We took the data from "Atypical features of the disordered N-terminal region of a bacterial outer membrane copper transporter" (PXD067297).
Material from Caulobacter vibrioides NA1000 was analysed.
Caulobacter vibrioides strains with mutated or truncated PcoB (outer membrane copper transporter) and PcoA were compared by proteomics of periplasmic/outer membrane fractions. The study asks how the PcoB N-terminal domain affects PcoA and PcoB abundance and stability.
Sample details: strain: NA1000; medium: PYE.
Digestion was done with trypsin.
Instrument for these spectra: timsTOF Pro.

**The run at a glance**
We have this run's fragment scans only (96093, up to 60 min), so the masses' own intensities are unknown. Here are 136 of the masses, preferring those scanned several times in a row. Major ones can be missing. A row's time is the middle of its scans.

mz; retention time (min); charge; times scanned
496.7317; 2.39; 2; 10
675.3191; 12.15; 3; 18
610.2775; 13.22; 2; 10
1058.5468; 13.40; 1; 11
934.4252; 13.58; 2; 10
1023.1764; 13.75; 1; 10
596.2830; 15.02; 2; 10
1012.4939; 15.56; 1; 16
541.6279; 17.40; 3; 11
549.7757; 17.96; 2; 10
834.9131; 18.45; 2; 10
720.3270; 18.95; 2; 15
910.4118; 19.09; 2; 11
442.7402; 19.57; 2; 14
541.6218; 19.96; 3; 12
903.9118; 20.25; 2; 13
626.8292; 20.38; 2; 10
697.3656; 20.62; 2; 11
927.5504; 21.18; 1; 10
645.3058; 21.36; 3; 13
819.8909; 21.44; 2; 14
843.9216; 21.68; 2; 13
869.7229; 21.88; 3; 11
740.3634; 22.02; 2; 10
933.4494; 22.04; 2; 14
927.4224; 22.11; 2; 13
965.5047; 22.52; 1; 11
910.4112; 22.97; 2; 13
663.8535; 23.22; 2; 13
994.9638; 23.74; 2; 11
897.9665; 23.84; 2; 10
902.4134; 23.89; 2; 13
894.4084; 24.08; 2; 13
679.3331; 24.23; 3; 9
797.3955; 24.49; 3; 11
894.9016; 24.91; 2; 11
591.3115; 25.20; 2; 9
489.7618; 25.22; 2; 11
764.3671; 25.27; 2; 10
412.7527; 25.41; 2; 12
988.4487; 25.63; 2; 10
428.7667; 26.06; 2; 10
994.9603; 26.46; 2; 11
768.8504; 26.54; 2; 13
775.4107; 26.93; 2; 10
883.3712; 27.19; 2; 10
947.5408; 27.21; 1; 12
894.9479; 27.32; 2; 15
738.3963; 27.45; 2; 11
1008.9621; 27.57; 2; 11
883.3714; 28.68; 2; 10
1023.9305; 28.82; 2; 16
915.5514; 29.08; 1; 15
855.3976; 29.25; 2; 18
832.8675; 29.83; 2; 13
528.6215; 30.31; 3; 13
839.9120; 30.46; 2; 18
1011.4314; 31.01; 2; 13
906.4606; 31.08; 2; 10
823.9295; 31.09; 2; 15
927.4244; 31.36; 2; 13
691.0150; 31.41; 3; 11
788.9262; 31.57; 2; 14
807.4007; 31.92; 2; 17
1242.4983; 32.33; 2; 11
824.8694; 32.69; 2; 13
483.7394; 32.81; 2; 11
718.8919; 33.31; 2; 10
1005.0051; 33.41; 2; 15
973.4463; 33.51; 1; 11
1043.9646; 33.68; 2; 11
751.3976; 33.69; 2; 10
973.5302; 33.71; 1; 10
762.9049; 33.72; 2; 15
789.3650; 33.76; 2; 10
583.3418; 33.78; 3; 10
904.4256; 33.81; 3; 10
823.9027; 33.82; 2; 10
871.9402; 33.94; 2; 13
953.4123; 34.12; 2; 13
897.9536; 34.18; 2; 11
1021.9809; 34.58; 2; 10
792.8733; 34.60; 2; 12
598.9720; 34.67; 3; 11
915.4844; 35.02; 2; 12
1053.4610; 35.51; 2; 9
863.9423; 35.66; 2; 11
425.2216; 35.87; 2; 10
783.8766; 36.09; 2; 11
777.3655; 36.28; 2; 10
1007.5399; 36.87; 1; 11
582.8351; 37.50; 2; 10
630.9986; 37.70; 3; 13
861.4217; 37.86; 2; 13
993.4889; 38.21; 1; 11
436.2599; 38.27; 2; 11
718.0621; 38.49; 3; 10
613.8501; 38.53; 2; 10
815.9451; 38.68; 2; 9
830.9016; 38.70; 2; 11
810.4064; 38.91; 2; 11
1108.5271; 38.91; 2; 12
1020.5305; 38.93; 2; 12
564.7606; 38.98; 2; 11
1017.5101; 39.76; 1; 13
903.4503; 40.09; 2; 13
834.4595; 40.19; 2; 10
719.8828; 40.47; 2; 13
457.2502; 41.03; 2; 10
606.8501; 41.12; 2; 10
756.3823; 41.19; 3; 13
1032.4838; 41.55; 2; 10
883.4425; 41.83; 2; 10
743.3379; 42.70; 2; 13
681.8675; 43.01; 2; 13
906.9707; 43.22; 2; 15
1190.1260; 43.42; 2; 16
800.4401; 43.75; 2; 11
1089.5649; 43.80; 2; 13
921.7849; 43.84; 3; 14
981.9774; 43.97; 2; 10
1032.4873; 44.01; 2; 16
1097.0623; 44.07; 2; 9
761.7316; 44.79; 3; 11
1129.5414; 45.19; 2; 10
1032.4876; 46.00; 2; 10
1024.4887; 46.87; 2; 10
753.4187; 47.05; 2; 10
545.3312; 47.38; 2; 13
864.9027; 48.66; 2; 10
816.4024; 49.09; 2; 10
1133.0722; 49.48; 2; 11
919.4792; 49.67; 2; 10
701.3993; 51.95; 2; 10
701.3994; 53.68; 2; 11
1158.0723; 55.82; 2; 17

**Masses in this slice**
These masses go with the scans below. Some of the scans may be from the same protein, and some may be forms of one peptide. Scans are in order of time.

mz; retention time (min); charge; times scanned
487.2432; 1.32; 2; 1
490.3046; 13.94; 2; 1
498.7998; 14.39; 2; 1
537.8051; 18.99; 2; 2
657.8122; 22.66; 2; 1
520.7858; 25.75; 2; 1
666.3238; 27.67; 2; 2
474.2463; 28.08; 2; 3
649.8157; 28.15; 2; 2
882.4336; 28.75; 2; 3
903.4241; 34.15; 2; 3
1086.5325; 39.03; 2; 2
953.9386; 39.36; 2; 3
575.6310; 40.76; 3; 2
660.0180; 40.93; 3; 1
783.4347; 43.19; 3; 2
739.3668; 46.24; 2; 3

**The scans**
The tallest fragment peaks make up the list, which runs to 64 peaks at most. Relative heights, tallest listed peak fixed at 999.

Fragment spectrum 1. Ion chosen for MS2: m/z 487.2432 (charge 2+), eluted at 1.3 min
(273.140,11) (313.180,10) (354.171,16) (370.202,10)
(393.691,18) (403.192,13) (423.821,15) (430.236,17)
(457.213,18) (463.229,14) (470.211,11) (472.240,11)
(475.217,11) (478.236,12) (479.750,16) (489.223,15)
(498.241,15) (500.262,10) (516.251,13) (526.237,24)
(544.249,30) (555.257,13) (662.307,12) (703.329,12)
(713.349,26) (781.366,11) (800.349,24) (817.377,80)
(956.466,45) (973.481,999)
Marked peaks:
- prec, 973.481
- y8, 817.377
- b5, 544.249
- b5-H2O, 526.237
- y8-NH3, 800.349
- b4, 457.213
- y4, 430.236
- a5, 516.251
- prec-H2O^2+, 478.236
- y7, 703.329
- b8-H2O, 781.366
Peptide call: RNEGSPASR [fairly confident]
Source protein: Probable branched-chain-amino-acid aminotransferase (CCNA_03047, A0A0H3CDT0)

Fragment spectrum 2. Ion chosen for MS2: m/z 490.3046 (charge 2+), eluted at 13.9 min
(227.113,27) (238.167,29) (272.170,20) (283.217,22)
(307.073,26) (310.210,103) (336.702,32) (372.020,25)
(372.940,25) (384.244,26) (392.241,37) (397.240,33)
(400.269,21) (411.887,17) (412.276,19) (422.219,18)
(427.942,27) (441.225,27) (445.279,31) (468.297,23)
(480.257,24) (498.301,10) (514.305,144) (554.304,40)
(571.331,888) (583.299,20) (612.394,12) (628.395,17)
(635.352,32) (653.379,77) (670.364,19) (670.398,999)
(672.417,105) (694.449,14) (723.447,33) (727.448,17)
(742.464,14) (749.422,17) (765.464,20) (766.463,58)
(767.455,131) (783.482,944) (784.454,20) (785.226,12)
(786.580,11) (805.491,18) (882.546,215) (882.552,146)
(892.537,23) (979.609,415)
Marked peaks: -
Peptide call: no reliable match

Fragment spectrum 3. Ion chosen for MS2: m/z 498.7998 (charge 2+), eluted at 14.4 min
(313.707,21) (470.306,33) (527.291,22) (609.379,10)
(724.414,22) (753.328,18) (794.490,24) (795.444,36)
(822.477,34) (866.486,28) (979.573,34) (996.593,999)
Marked peaks:
- prec, 996.593
- y7-NH3, 795.444
- b8, 822.477
- y4, 470.306
- y8-NH3, 866.486
- a8, 794.490
- y6-NH3, 724.414
- b5, 527.291
- y5^2+, 313.707
- y5-NH3, 609.379
Peptide call: LAADRPVVR [fairly confident]
Source protein: dTDP-4-dehydrorhamnose reductase (CCNA_01198, A0A0H3C6R2)

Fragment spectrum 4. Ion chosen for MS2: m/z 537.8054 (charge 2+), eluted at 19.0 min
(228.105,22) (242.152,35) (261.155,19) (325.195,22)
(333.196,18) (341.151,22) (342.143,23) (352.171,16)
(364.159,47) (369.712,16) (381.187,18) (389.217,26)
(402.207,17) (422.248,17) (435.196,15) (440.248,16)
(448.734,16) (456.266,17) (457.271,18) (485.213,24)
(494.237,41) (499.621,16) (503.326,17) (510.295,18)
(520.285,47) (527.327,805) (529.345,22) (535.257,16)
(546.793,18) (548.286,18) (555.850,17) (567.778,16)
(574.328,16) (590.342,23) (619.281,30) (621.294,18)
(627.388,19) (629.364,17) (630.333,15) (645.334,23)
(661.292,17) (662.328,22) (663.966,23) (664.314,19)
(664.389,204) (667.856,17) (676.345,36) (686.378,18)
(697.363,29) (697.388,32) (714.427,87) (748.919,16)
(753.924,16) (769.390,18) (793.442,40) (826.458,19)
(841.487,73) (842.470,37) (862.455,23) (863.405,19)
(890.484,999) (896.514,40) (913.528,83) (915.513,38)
Marked peaks:
- y8, 890.484
- y5, 527.327
- y6, 664.389
- PEH internal, 364.159
- a5, 520.285
- y7, 793.442
- b6, 645.334
- y5-NH3, 510.295
- b5, 548.286
Peptide call: ALPEHPLAAR [confident]
Source protein: Probable branched-chain-amino-acid aminotransferase (CCNA_03047, A0A0H3CDT0)

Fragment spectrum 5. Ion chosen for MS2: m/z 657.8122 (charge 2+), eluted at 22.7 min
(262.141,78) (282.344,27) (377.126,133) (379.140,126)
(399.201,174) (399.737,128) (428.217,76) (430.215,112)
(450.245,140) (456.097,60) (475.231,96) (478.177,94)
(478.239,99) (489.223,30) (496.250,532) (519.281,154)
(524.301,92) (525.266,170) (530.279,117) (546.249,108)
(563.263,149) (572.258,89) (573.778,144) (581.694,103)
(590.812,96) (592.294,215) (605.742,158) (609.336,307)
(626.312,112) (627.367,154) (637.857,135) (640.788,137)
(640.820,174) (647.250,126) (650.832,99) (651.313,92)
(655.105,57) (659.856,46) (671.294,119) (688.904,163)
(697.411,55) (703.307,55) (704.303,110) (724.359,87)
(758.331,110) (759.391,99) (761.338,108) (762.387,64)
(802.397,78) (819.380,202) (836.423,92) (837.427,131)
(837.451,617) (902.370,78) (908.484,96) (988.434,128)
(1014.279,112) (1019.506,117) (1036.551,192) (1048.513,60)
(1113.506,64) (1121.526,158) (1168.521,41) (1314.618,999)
Marked peaks:
- prec, 1314.618
- y7, 837.451
- y4, 496.250
- y5, 609.336
- y10^2+, 592.294
- b7, 819.380
- y9, 1036.551
- y3, 399.201
- a3, 379.140
- y9-NH3, 1019.506
- y4-H2O, 478.239
- y8, 908.484
- b4, 478.177
- y6, 724.359
- y2, 262.141
- QALD internal, 428.217
- b10, 1168.521
Peptide call: MM(ox)QALDIPHDK [fairly confident]; else M(ox)MQALDIPHDK [doubtful]
Source protein: 3-ketoacyl-CoA thiolase (CCNA_00075, A0A0H3C565)

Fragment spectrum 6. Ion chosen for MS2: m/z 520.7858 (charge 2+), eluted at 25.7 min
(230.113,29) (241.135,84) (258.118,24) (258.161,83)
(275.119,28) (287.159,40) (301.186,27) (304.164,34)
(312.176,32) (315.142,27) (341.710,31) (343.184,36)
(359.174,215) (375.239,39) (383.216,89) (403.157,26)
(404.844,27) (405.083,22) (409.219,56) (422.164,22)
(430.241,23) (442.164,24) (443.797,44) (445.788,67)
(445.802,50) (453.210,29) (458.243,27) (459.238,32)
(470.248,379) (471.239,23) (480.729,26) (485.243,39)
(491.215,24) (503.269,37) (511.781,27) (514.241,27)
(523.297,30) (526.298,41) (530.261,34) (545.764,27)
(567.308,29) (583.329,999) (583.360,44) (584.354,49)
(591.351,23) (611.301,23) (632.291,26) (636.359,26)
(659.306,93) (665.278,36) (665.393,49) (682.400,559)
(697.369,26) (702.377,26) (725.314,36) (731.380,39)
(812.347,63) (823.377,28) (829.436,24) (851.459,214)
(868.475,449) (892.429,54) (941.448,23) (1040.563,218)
Marked peaks:
- y5, 583.329
- y6, 682.400
- y7, 868.475
- y4, 470.248
- prec, 1040.563
- b3, 359.174
- y7-NH3, 851.459
- y3, 383.216
- LSAH internal, 409.219
- y2, 312.176
- y6^2+, 341.710
- b4, 458.243
- prec-H2O^2+, 511.781
Peptide call: TAWVLSAHR [confident]
Source protein: dTDP-4-dehydrorhamnose reductase (CCNA_01198, A0A0H3C6R2)

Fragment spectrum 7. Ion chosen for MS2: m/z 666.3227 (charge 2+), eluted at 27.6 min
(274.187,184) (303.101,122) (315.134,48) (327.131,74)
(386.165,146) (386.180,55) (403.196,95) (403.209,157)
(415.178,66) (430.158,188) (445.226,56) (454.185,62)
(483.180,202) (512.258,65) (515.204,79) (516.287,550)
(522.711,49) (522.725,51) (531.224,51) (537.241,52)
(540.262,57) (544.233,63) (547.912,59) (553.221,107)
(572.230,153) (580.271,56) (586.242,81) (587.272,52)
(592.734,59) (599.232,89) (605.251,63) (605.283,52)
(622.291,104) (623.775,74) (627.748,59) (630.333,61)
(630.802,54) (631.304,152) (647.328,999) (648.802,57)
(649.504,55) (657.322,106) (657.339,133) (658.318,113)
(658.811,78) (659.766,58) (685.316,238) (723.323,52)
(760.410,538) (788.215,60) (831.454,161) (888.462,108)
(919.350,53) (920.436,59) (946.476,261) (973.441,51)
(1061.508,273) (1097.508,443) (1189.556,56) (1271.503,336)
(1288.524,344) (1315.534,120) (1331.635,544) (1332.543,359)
Marked peaks:
- y5, 647.328
- y4, 516.287
- prec, 1331.635
- y6, 760.410
- y9, 1061.508
- y8, 946.476
- b8, 685.316
- b6-H2O, 483.180
- y7, 831.454
- y3, 403.209
- b7, 572.230
- b5, 386.165
- prec-H2O^2+, 657.322
- y12-NH3^2+, 622.291
- DDAL internal, 415.178
- a7, 544.233
- y11, 1189.556
- y3-NH3, 386.180
- y12^2+, 630.802
Peptide call: AAGADDALMLNNR [confident]
Source protein: Probable branched-chain-amino-acid aminotransferase (CCNA_03047, A0A0H3CDT0)

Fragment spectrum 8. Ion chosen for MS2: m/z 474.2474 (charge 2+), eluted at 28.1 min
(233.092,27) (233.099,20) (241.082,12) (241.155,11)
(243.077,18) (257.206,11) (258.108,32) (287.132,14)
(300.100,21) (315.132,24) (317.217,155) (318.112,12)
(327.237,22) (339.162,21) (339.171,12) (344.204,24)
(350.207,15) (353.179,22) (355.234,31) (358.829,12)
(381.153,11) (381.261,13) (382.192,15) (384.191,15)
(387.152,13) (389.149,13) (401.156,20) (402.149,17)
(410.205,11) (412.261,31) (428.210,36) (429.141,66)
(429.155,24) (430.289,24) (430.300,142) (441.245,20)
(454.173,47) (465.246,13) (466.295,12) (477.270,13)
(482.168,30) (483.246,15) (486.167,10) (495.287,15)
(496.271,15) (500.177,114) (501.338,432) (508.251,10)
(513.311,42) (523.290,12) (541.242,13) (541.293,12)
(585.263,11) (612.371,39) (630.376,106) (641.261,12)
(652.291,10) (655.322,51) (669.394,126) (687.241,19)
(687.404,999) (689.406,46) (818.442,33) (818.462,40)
Marked peaks:
- y7, 687.404
- y5, 501.338
- y3, 317.217
- y4, 430.300
- y7-H2O, 669.394
- b5-H2O, 500.177
- y6, 630.376
- b4-H2O, 429.141
- y6-H2O, 612.371
- y8, 818.442
- GEA internal, 258.108
- ALGL internal, 355.234
- a2, 233.092
- y7^2+, 344.204
- b3-H2O, 300.100
- b2-H2O, 243.077
- MGEA internal, 389.149
- b3, 318.112
Peptide call: EMGEALGLK [confident]
Source protein: 3-ketoacyl-CoA thiolase (CCNA_00075, A0A0H3C565)

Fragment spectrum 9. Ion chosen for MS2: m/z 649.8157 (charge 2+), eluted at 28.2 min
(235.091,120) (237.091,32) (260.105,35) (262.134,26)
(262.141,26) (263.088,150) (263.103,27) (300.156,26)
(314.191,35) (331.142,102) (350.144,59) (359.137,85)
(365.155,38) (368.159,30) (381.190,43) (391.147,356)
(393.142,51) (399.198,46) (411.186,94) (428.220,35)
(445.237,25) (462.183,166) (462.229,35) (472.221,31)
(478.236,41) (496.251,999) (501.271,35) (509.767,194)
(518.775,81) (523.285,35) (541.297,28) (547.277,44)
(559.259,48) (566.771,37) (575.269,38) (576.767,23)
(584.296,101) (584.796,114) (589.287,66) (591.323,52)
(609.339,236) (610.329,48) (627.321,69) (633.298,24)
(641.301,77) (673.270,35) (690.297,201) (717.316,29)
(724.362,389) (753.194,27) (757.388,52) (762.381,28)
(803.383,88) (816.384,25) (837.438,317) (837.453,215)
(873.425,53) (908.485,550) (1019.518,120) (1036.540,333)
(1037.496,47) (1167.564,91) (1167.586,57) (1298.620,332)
Relative to scan 5, this peptide measures about 15.99 Da lighter. Recurring here: scan 5's y2, y3, y4, y5, y6, y7, y8 and y9. Moved by the same mass, divided by the ion's charge: scan 5's b4 to 462.183, b7 to 803.383, y10^2+ to 584.296.
Marked peaks:
- y4, 496.251
- y8, 908.485
- y6, 724.362
- b3, 391.147
- y9, 1036.540
- prec, 1298.620
- y5, 609.339
- y7, 837.453
- b6, 690.297
- y9-H2O^2+, 509.767
- b4, 462.183
- b2, 263.088
- a2, 235.091
- y9-NH3, 1019.518
- y10^2+ isotope, 584.796
- MQA internal, 331.142
- y10^2+, 584.296
- b7, 803.383
- y9^2+, 518.775
- prec-NH3^2+, 641.301
- PHD internal, 350.144
- y10, 1167.586
- y5-H2O, 591.323
- b9, 1037.496
- y3, 399.198
- a5, 547.277
- y3-H2O, 381.190
- y4-H2O, 478.236
- b5, 575.269
- MQ internal, 260.105
- b6-NH3, 673.270
- y2, 262.141
- ALD internal, 300.156
- b10^2+, 576.767
Peptide call: MMQALDIPHDK [confident]
Source protein: 3-ketoacyl-CoA thiolase (CCNA_00075, A0A0H3C565)

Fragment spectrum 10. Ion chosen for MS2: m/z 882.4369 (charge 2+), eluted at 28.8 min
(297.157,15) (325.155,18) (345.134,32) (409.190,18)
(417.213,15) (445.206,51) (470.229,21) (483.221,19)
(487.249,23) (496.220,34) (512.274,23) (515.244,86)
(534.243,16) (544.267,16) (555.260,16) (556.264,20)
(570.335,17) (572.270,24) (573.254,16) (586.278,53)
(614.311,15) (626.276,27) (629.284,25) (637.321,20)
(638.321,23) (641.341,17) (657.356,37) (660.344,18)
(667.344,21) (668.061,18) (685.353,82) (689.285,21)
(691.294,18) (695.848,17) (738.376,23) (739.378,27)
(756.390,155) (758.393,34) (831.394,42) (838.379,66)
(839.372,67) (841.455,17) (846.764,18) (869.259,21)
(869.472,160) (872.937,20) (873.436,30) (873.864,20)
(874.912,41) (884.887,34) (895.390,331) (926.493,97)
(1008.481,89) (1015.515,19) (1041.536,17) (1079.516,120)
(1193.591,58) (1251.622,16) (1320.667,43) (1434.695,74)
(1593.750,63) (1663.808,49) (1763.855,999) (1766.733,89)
Marked peaks:
- prec, 1763.855
- y9, 895.390
- b10, 869.472
- b9, 756.390
- y11, 1079.516
- b11, 926.493
- y10, 1008.481
- b6, 515.244
- b8, 685.353
- y8, 838.379
- y17, 1593.750
- y14, 1320.667
- y9-CH4SO, 831.394
- a8, 657.356
- y4, 496.220
- prec-H2O^2+, 873.436
- b7, 572.270
- b9-H2O, 738.376
- a6, 487.249
- b8-H2O, 667.344
- y11-CH4SO, 1015.515
- y3, 409.190
- b4-H2O, 297.157
Peptide call: VASGEAGLAIGGGVESM(ox)SR [confident]
Source protein: 3-ketoacyl-CoA thiolase (CCNA_00075, A0A0H3C565)

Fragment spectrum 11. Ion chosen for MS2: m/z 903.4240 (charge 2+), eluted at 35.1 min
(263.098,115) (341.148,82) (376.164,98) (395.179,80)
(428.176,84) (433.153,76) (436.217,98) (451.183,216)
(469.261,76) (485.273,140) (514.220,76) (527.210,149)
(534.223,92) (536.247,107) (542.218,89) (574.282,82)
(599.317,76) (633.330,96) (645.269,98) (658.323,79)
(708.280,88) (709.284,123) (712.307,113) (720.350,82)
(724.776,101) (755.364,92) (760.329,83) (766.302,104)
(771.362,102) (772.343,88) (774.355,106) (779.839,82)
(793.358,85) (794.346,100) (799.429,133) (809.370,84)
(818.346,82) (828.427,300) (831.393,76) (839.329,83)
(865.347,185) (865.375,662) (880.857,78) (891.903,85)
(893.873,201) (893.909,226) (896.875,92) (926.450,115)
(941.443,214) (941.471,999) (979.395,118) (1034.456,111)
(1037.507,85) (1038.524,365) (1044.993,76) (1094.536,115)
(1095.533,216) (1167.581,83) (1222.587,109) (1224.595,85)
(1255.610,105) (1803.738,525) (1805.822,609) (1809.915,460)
Marked peaks: -
Peptide call: none found

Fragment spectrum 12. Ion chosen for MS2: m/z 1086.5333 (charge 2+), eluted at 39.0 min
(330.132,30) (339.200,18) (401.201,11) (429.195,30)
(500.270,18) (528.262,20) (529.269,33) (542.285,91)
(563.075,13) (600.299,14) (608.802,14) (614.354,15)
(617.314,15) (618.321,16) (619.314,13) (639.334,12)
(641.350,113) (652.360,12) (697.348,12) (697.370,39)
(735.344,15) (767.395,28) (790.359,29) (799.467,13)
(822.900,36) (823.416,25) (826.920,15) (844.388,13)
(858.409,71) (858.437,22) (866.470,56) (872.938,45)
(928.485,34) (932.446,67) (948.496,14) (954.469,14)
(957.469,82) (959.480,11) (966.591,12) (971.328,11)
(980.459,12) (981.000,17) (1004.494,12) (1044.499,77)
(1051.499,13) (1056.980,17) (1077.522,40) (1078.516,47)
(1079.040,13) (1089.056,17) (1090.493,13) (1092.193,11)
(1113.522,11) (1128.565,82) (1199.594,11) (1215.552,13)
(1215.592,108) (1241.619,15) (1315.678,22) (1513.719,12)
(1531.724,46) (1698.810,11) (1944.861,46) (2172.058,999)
Marked peaks:
- prec, 2172.058
- b6, 641.350
- y12, 1215.592
- y11, 1128.565
- b9, 957.469
- b10, 1044.499
- b8, 858.409
- y9, 932.446
- y15, 1531.724
- prec-H2O^2+, 1077.522
- y16^2+, 822.900
- b3, 330.132
- b4, 429.195
- b5, 528.262
- a5, 500.270
- y6, 618.321
- y6-H2O, 600.299
- y15-H2O, 1513.719
- a4, 401.201
- b17, 1698.810
Peptide call: VDDVVLGC(cam)VSPVGEQGSDIAR [confident]
Source protein: 3-ketoacyl-CoA thiolase (CCNA_00075, A0A0H3C565)

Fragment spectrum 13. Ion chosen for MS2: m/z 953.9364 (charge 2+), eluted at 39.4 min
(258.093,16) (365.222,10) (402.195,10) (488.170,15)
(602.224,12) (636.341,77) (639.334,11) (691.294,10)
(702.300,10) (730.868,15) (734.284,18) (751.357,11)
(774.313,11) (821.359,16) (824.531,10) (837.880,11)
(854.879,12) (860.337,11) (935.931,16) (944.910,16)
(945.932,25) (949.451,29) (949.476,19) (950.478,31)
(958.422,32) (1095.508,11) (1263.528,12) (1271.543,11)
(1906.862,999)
Marked peaks:
- y6, 636.341
- b10, 958.422
- y9, 949.451
- y7, 751.357
- b13, 1271.543
- y3, 365.222
Peptide call: VPMGSDGGAWPTDPSSAFK [tentative]
Source protein: 3-ketoacyl-CoA thiolase (CCNA_00075, A0A0H3C565), if the peptide is right

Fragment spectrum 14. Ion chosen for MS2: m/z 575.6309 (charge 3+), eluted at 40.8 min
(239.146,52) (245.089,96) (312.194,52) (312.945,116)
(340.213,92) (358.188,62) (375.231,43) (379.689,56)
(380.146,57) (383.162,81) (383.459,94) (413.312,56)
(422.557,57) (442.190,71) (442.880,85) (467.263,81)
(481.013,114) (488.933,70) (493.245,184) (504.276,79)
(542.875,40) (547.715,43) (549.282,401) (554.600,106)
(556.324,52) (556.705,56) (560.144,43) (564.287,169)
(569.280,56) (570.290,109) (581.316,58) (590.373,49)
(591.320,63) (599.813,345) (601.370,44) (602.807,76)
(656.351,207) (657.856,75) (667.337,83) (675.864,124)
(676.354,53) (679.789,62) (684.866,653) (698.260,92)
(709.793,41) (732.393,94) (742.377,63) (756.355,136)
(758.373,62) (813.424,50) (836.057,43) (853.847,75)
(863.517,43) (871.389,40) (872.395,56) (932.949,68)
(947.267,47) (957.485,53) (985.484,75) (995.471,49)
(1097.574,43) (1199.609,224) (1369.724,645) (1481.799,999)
Marked peaks:
- y13, 1481.799
- y12^2+, 684.866
- y9^2+, 549.282
- y10^2+, 599.813
- y11^2+, 656.351
- y6, 756.355
- y12-H2O^2+, 675.864
- y13-H2O^2+, 732.393
- y4, 504.276
- b11-NH3^2+, 602.807
- y12-NH3^2+, 676.354
- y3, 375.231
- y9, 1097.574
- y7, 871.389
Peptide call: DQLGLTLLDHDETVR [confident]
Source protein: 3-ketoacyl-CoA thiolase (CCNA_00075, A0A0H3C565)

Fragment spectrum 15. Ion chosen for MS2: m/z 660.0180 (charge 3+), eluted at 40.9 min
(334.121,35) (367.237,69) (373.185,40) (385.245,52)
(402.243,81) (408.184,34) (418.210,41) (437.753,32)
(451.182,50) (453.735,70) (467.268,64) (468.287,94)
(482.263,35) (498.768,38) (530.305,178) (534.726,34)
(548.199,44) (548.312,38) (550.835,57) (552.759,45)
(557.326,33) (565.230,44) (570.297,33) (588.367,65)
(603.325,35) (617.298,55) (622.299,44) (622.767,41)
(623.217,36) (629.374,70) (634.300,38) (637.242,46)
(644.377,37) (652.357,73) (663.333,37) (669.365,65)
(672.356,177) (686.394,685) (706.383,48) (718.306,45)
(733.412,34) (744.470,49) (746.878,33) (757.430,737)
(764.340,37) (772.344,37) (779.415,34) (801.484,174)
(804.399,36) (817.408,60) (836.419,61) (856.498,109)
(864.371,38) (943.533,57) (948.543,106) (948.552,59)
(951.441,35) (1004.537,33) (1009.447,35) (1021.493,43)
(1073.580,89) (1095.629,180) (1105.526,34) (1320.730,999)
Marked peaks:
- y7, 757.430
- y6, 686.394
- y4, 530.305
- b7, 672.356
- y8, 856.498
- b5-H2O, 468.287
- y3, 402.243
- y5, 629.374
- b4-H2O, 367.237
- y6-NH3, 669.365
- b8-H2O, 817.408
- y9, 943.533
- b4, 385.245
- TADY internal, 451.182
- b6, 557.326
- y14^2+, 746.878
Peptide call: TAVLTADYAESVAGVQINR [fairly confident]
Source protein: 3-ketoacyl-CoA thiolase (CCNA_00075, A0A0H3C565)

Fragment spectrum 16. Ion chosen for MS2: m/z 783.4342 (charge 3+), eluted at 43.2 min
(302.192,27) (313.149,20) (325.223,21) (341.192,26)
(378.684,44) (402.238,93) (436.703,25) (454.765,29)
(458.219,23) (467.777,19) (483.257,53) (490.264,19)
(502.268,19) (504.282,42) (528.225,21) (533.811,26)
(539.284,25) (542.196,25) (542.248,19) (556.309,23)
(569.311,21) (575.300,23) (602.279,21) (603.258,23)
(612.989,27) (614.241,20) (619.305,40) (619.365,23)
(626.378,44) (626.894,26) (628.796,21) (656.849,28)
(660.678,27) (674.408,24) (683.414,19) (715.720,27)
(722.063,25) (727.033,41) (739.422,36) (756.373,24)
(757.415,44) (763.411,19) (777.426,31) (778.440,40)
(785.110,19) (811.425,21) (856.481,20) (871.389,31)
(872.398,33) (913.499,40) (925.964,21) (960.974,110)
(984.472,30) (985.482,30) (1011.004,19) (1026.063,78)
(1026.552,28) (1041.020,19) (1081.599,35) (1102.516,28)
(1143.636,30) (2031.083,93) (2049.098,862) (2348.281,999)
Marked peaks:
- prec, 2348.281
- y18, 2049.098
- y18-H2O, 2031.083
- y6^2+, 378.684
- b12^2+, 626.378
- y4, 504.282
- y5, 619.305
- b7, 739.422
- y19^2+, 1081.599
- y7 isotope, 872.398
- prec-H2O^3+, 777.426
- y7, 871.389
- y8, 984.472
- y8 isotope, 985.482
- b13-NH3^2+, 674.408
- y6, 756.373
- y5-NH3, 602.279
- PVK internal, 325.223
- b16-H2O^2+, 856.481
Peptide call: SVIPVKDQLGLTLLDHDETVR [fairly confident]
Source protein: 3-ketoacyl-CoA thiolase (CCNA_00075, A0A0H3C565)

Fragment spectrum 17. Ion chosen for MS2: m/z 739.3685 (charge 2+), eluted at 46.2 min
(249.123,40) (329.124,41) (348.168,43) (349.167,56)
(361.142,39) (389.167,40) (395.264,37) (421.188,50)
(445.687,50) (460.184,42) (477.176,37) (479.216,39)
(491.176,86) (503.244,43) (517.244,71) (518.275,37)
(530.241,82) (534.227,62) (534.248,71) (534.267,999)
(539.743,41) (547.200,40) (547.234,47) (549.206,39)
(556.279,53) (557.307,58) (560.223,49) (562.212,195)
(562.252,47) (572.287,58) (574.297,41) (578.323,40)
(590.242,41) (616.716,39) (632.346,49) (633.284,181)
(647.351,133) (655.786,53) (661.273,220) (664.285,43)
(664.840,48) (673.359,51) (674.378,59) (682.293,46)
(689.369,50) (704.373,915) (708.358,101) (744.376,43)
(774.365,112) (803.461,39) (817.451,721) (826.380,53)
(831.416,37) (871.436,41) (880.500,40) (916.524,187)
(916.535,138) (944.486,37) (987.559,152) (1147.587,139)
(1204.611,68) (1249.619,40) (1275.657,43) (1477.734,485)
Marked peaks:
- y4, 534.267
- y6, 704.373
- y7, 817.451
- prec, 1477.734
- b7, 661.273
- b6, 562.212
- y8, 916.524
- a7, 633.284
- y9, 987.559
- y10, 1147.587
- y5, 647.351
- b8, 774.365
- b5, 491.176
- y4-NH3, 517.244
- y11, 1204.611
- y13-H2O^2+, 664.840
- y12, 1275.657
- y10^2+, 574.297
- b10, 944.486
Peptide call: MAAGC(cam)AVLGLPFDR [confident]
Source protein: Probable branched-chain-amino-acid aminotransferase (CCNA_03047, A0A0H3CDT0)

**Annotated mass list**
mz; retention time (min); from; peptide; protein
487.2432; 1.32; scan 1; RNEGSPASR; Probable branched-chain-amino-acid aminotransferase (A0A0H3CDT0)
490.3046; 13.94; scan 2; not assigned; -
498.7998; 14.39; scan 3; LAADRPVVR; dTDP-4-dehydrorhamnose reductase (A0A0H3C6R2)
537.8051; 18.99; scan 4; ALPEHPLAAR; Probable branched-chain-amino-acid aminotransferase (A0A0H3CDT0)
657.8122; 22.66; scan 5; MM(ox)QALDIPHDK (site uncertain); 3-ketoacyl-CoA thiolase (A0A0H3C565)
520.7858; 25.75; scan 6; TAWVLSAHR; dTDP-4-dehydrorhamnose reductase (A0A0H3C6R2)
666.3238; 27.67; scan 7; AAGADDALMLNNR; Probable branched-chain-amino-acid aminotransferase (A0A0H3CDT0)
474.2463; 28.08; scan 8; EMGEALGLK; 3-ketoacyl-CoA thiolase (A0A0H3C565)
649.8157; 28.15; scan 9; MMQALDIPHDK; 3-ketoacyl-CoA thiolase (A0A0H3C565)
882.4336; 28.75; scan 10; VASGEAGLAIGGGVESM(ox)SR; 3-ketoacyl-CoA thiolase (A0A0H3C565)
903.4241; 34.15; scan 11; not assigned; -
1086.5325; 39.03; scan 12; VDDVVLGC(cam)VSPVGEQGSDIAR; 3-ketoacyl-CoA thiolase (A0A0H3C565)
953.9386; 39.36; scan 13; VPMGSDGGAWPTDPSSAFK (uncertain); 3-ketoacyl-CoA thiolase (A0A0H3C565), if the peptide is right
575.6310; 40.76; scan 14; DQLGLTLLDHDETVR; 3-ketoacyl-CoA thiolase (A0A0H3C565)
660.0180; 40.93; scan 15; TAVLTADYAESVAGVQINR; 3-ketoacyl-CoA thiolase (A0A0H3C565)
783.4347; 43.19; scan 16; SVIPVKDQLGLTLLDHDETVR; 3-ketoacyl-CoA thiolase (A0A0H3C565)
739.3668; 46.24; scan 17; MAAGC(cam)AVLGLPFDR; Probable branched-chain-amino-acid aminotransferase (A0A0H3CDT0)

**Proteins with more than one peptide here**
- Scans 1, 4, 7 and 17: 4 peptides of Probable branched-chain-amino-acid aminotransferase (CCNA_03047, A0A0H3CDT0). These scans cover residues 41-54, 119-127, 145-157 and 235-244 of its 251 residues.
- Scans 3 and 6: 2 peptides of dTDP-4-dehydrorhamnose reductase (CCNA_01198, A0A0H3C6R2). These scans cover residues 152-160 and 170-178 of its 300 residues.
- Scans 5, 8, 9, 10, 12, 14, 15 and 16: 7 peptides of 3-ketoacyl-CoA thiolase (CCNA_00075, A0A0H3C565). These scans cover residues 50-89, 105-123, 189-209, 271-279 and 335-345 of its 401 residues. Scan 13 may belong here too.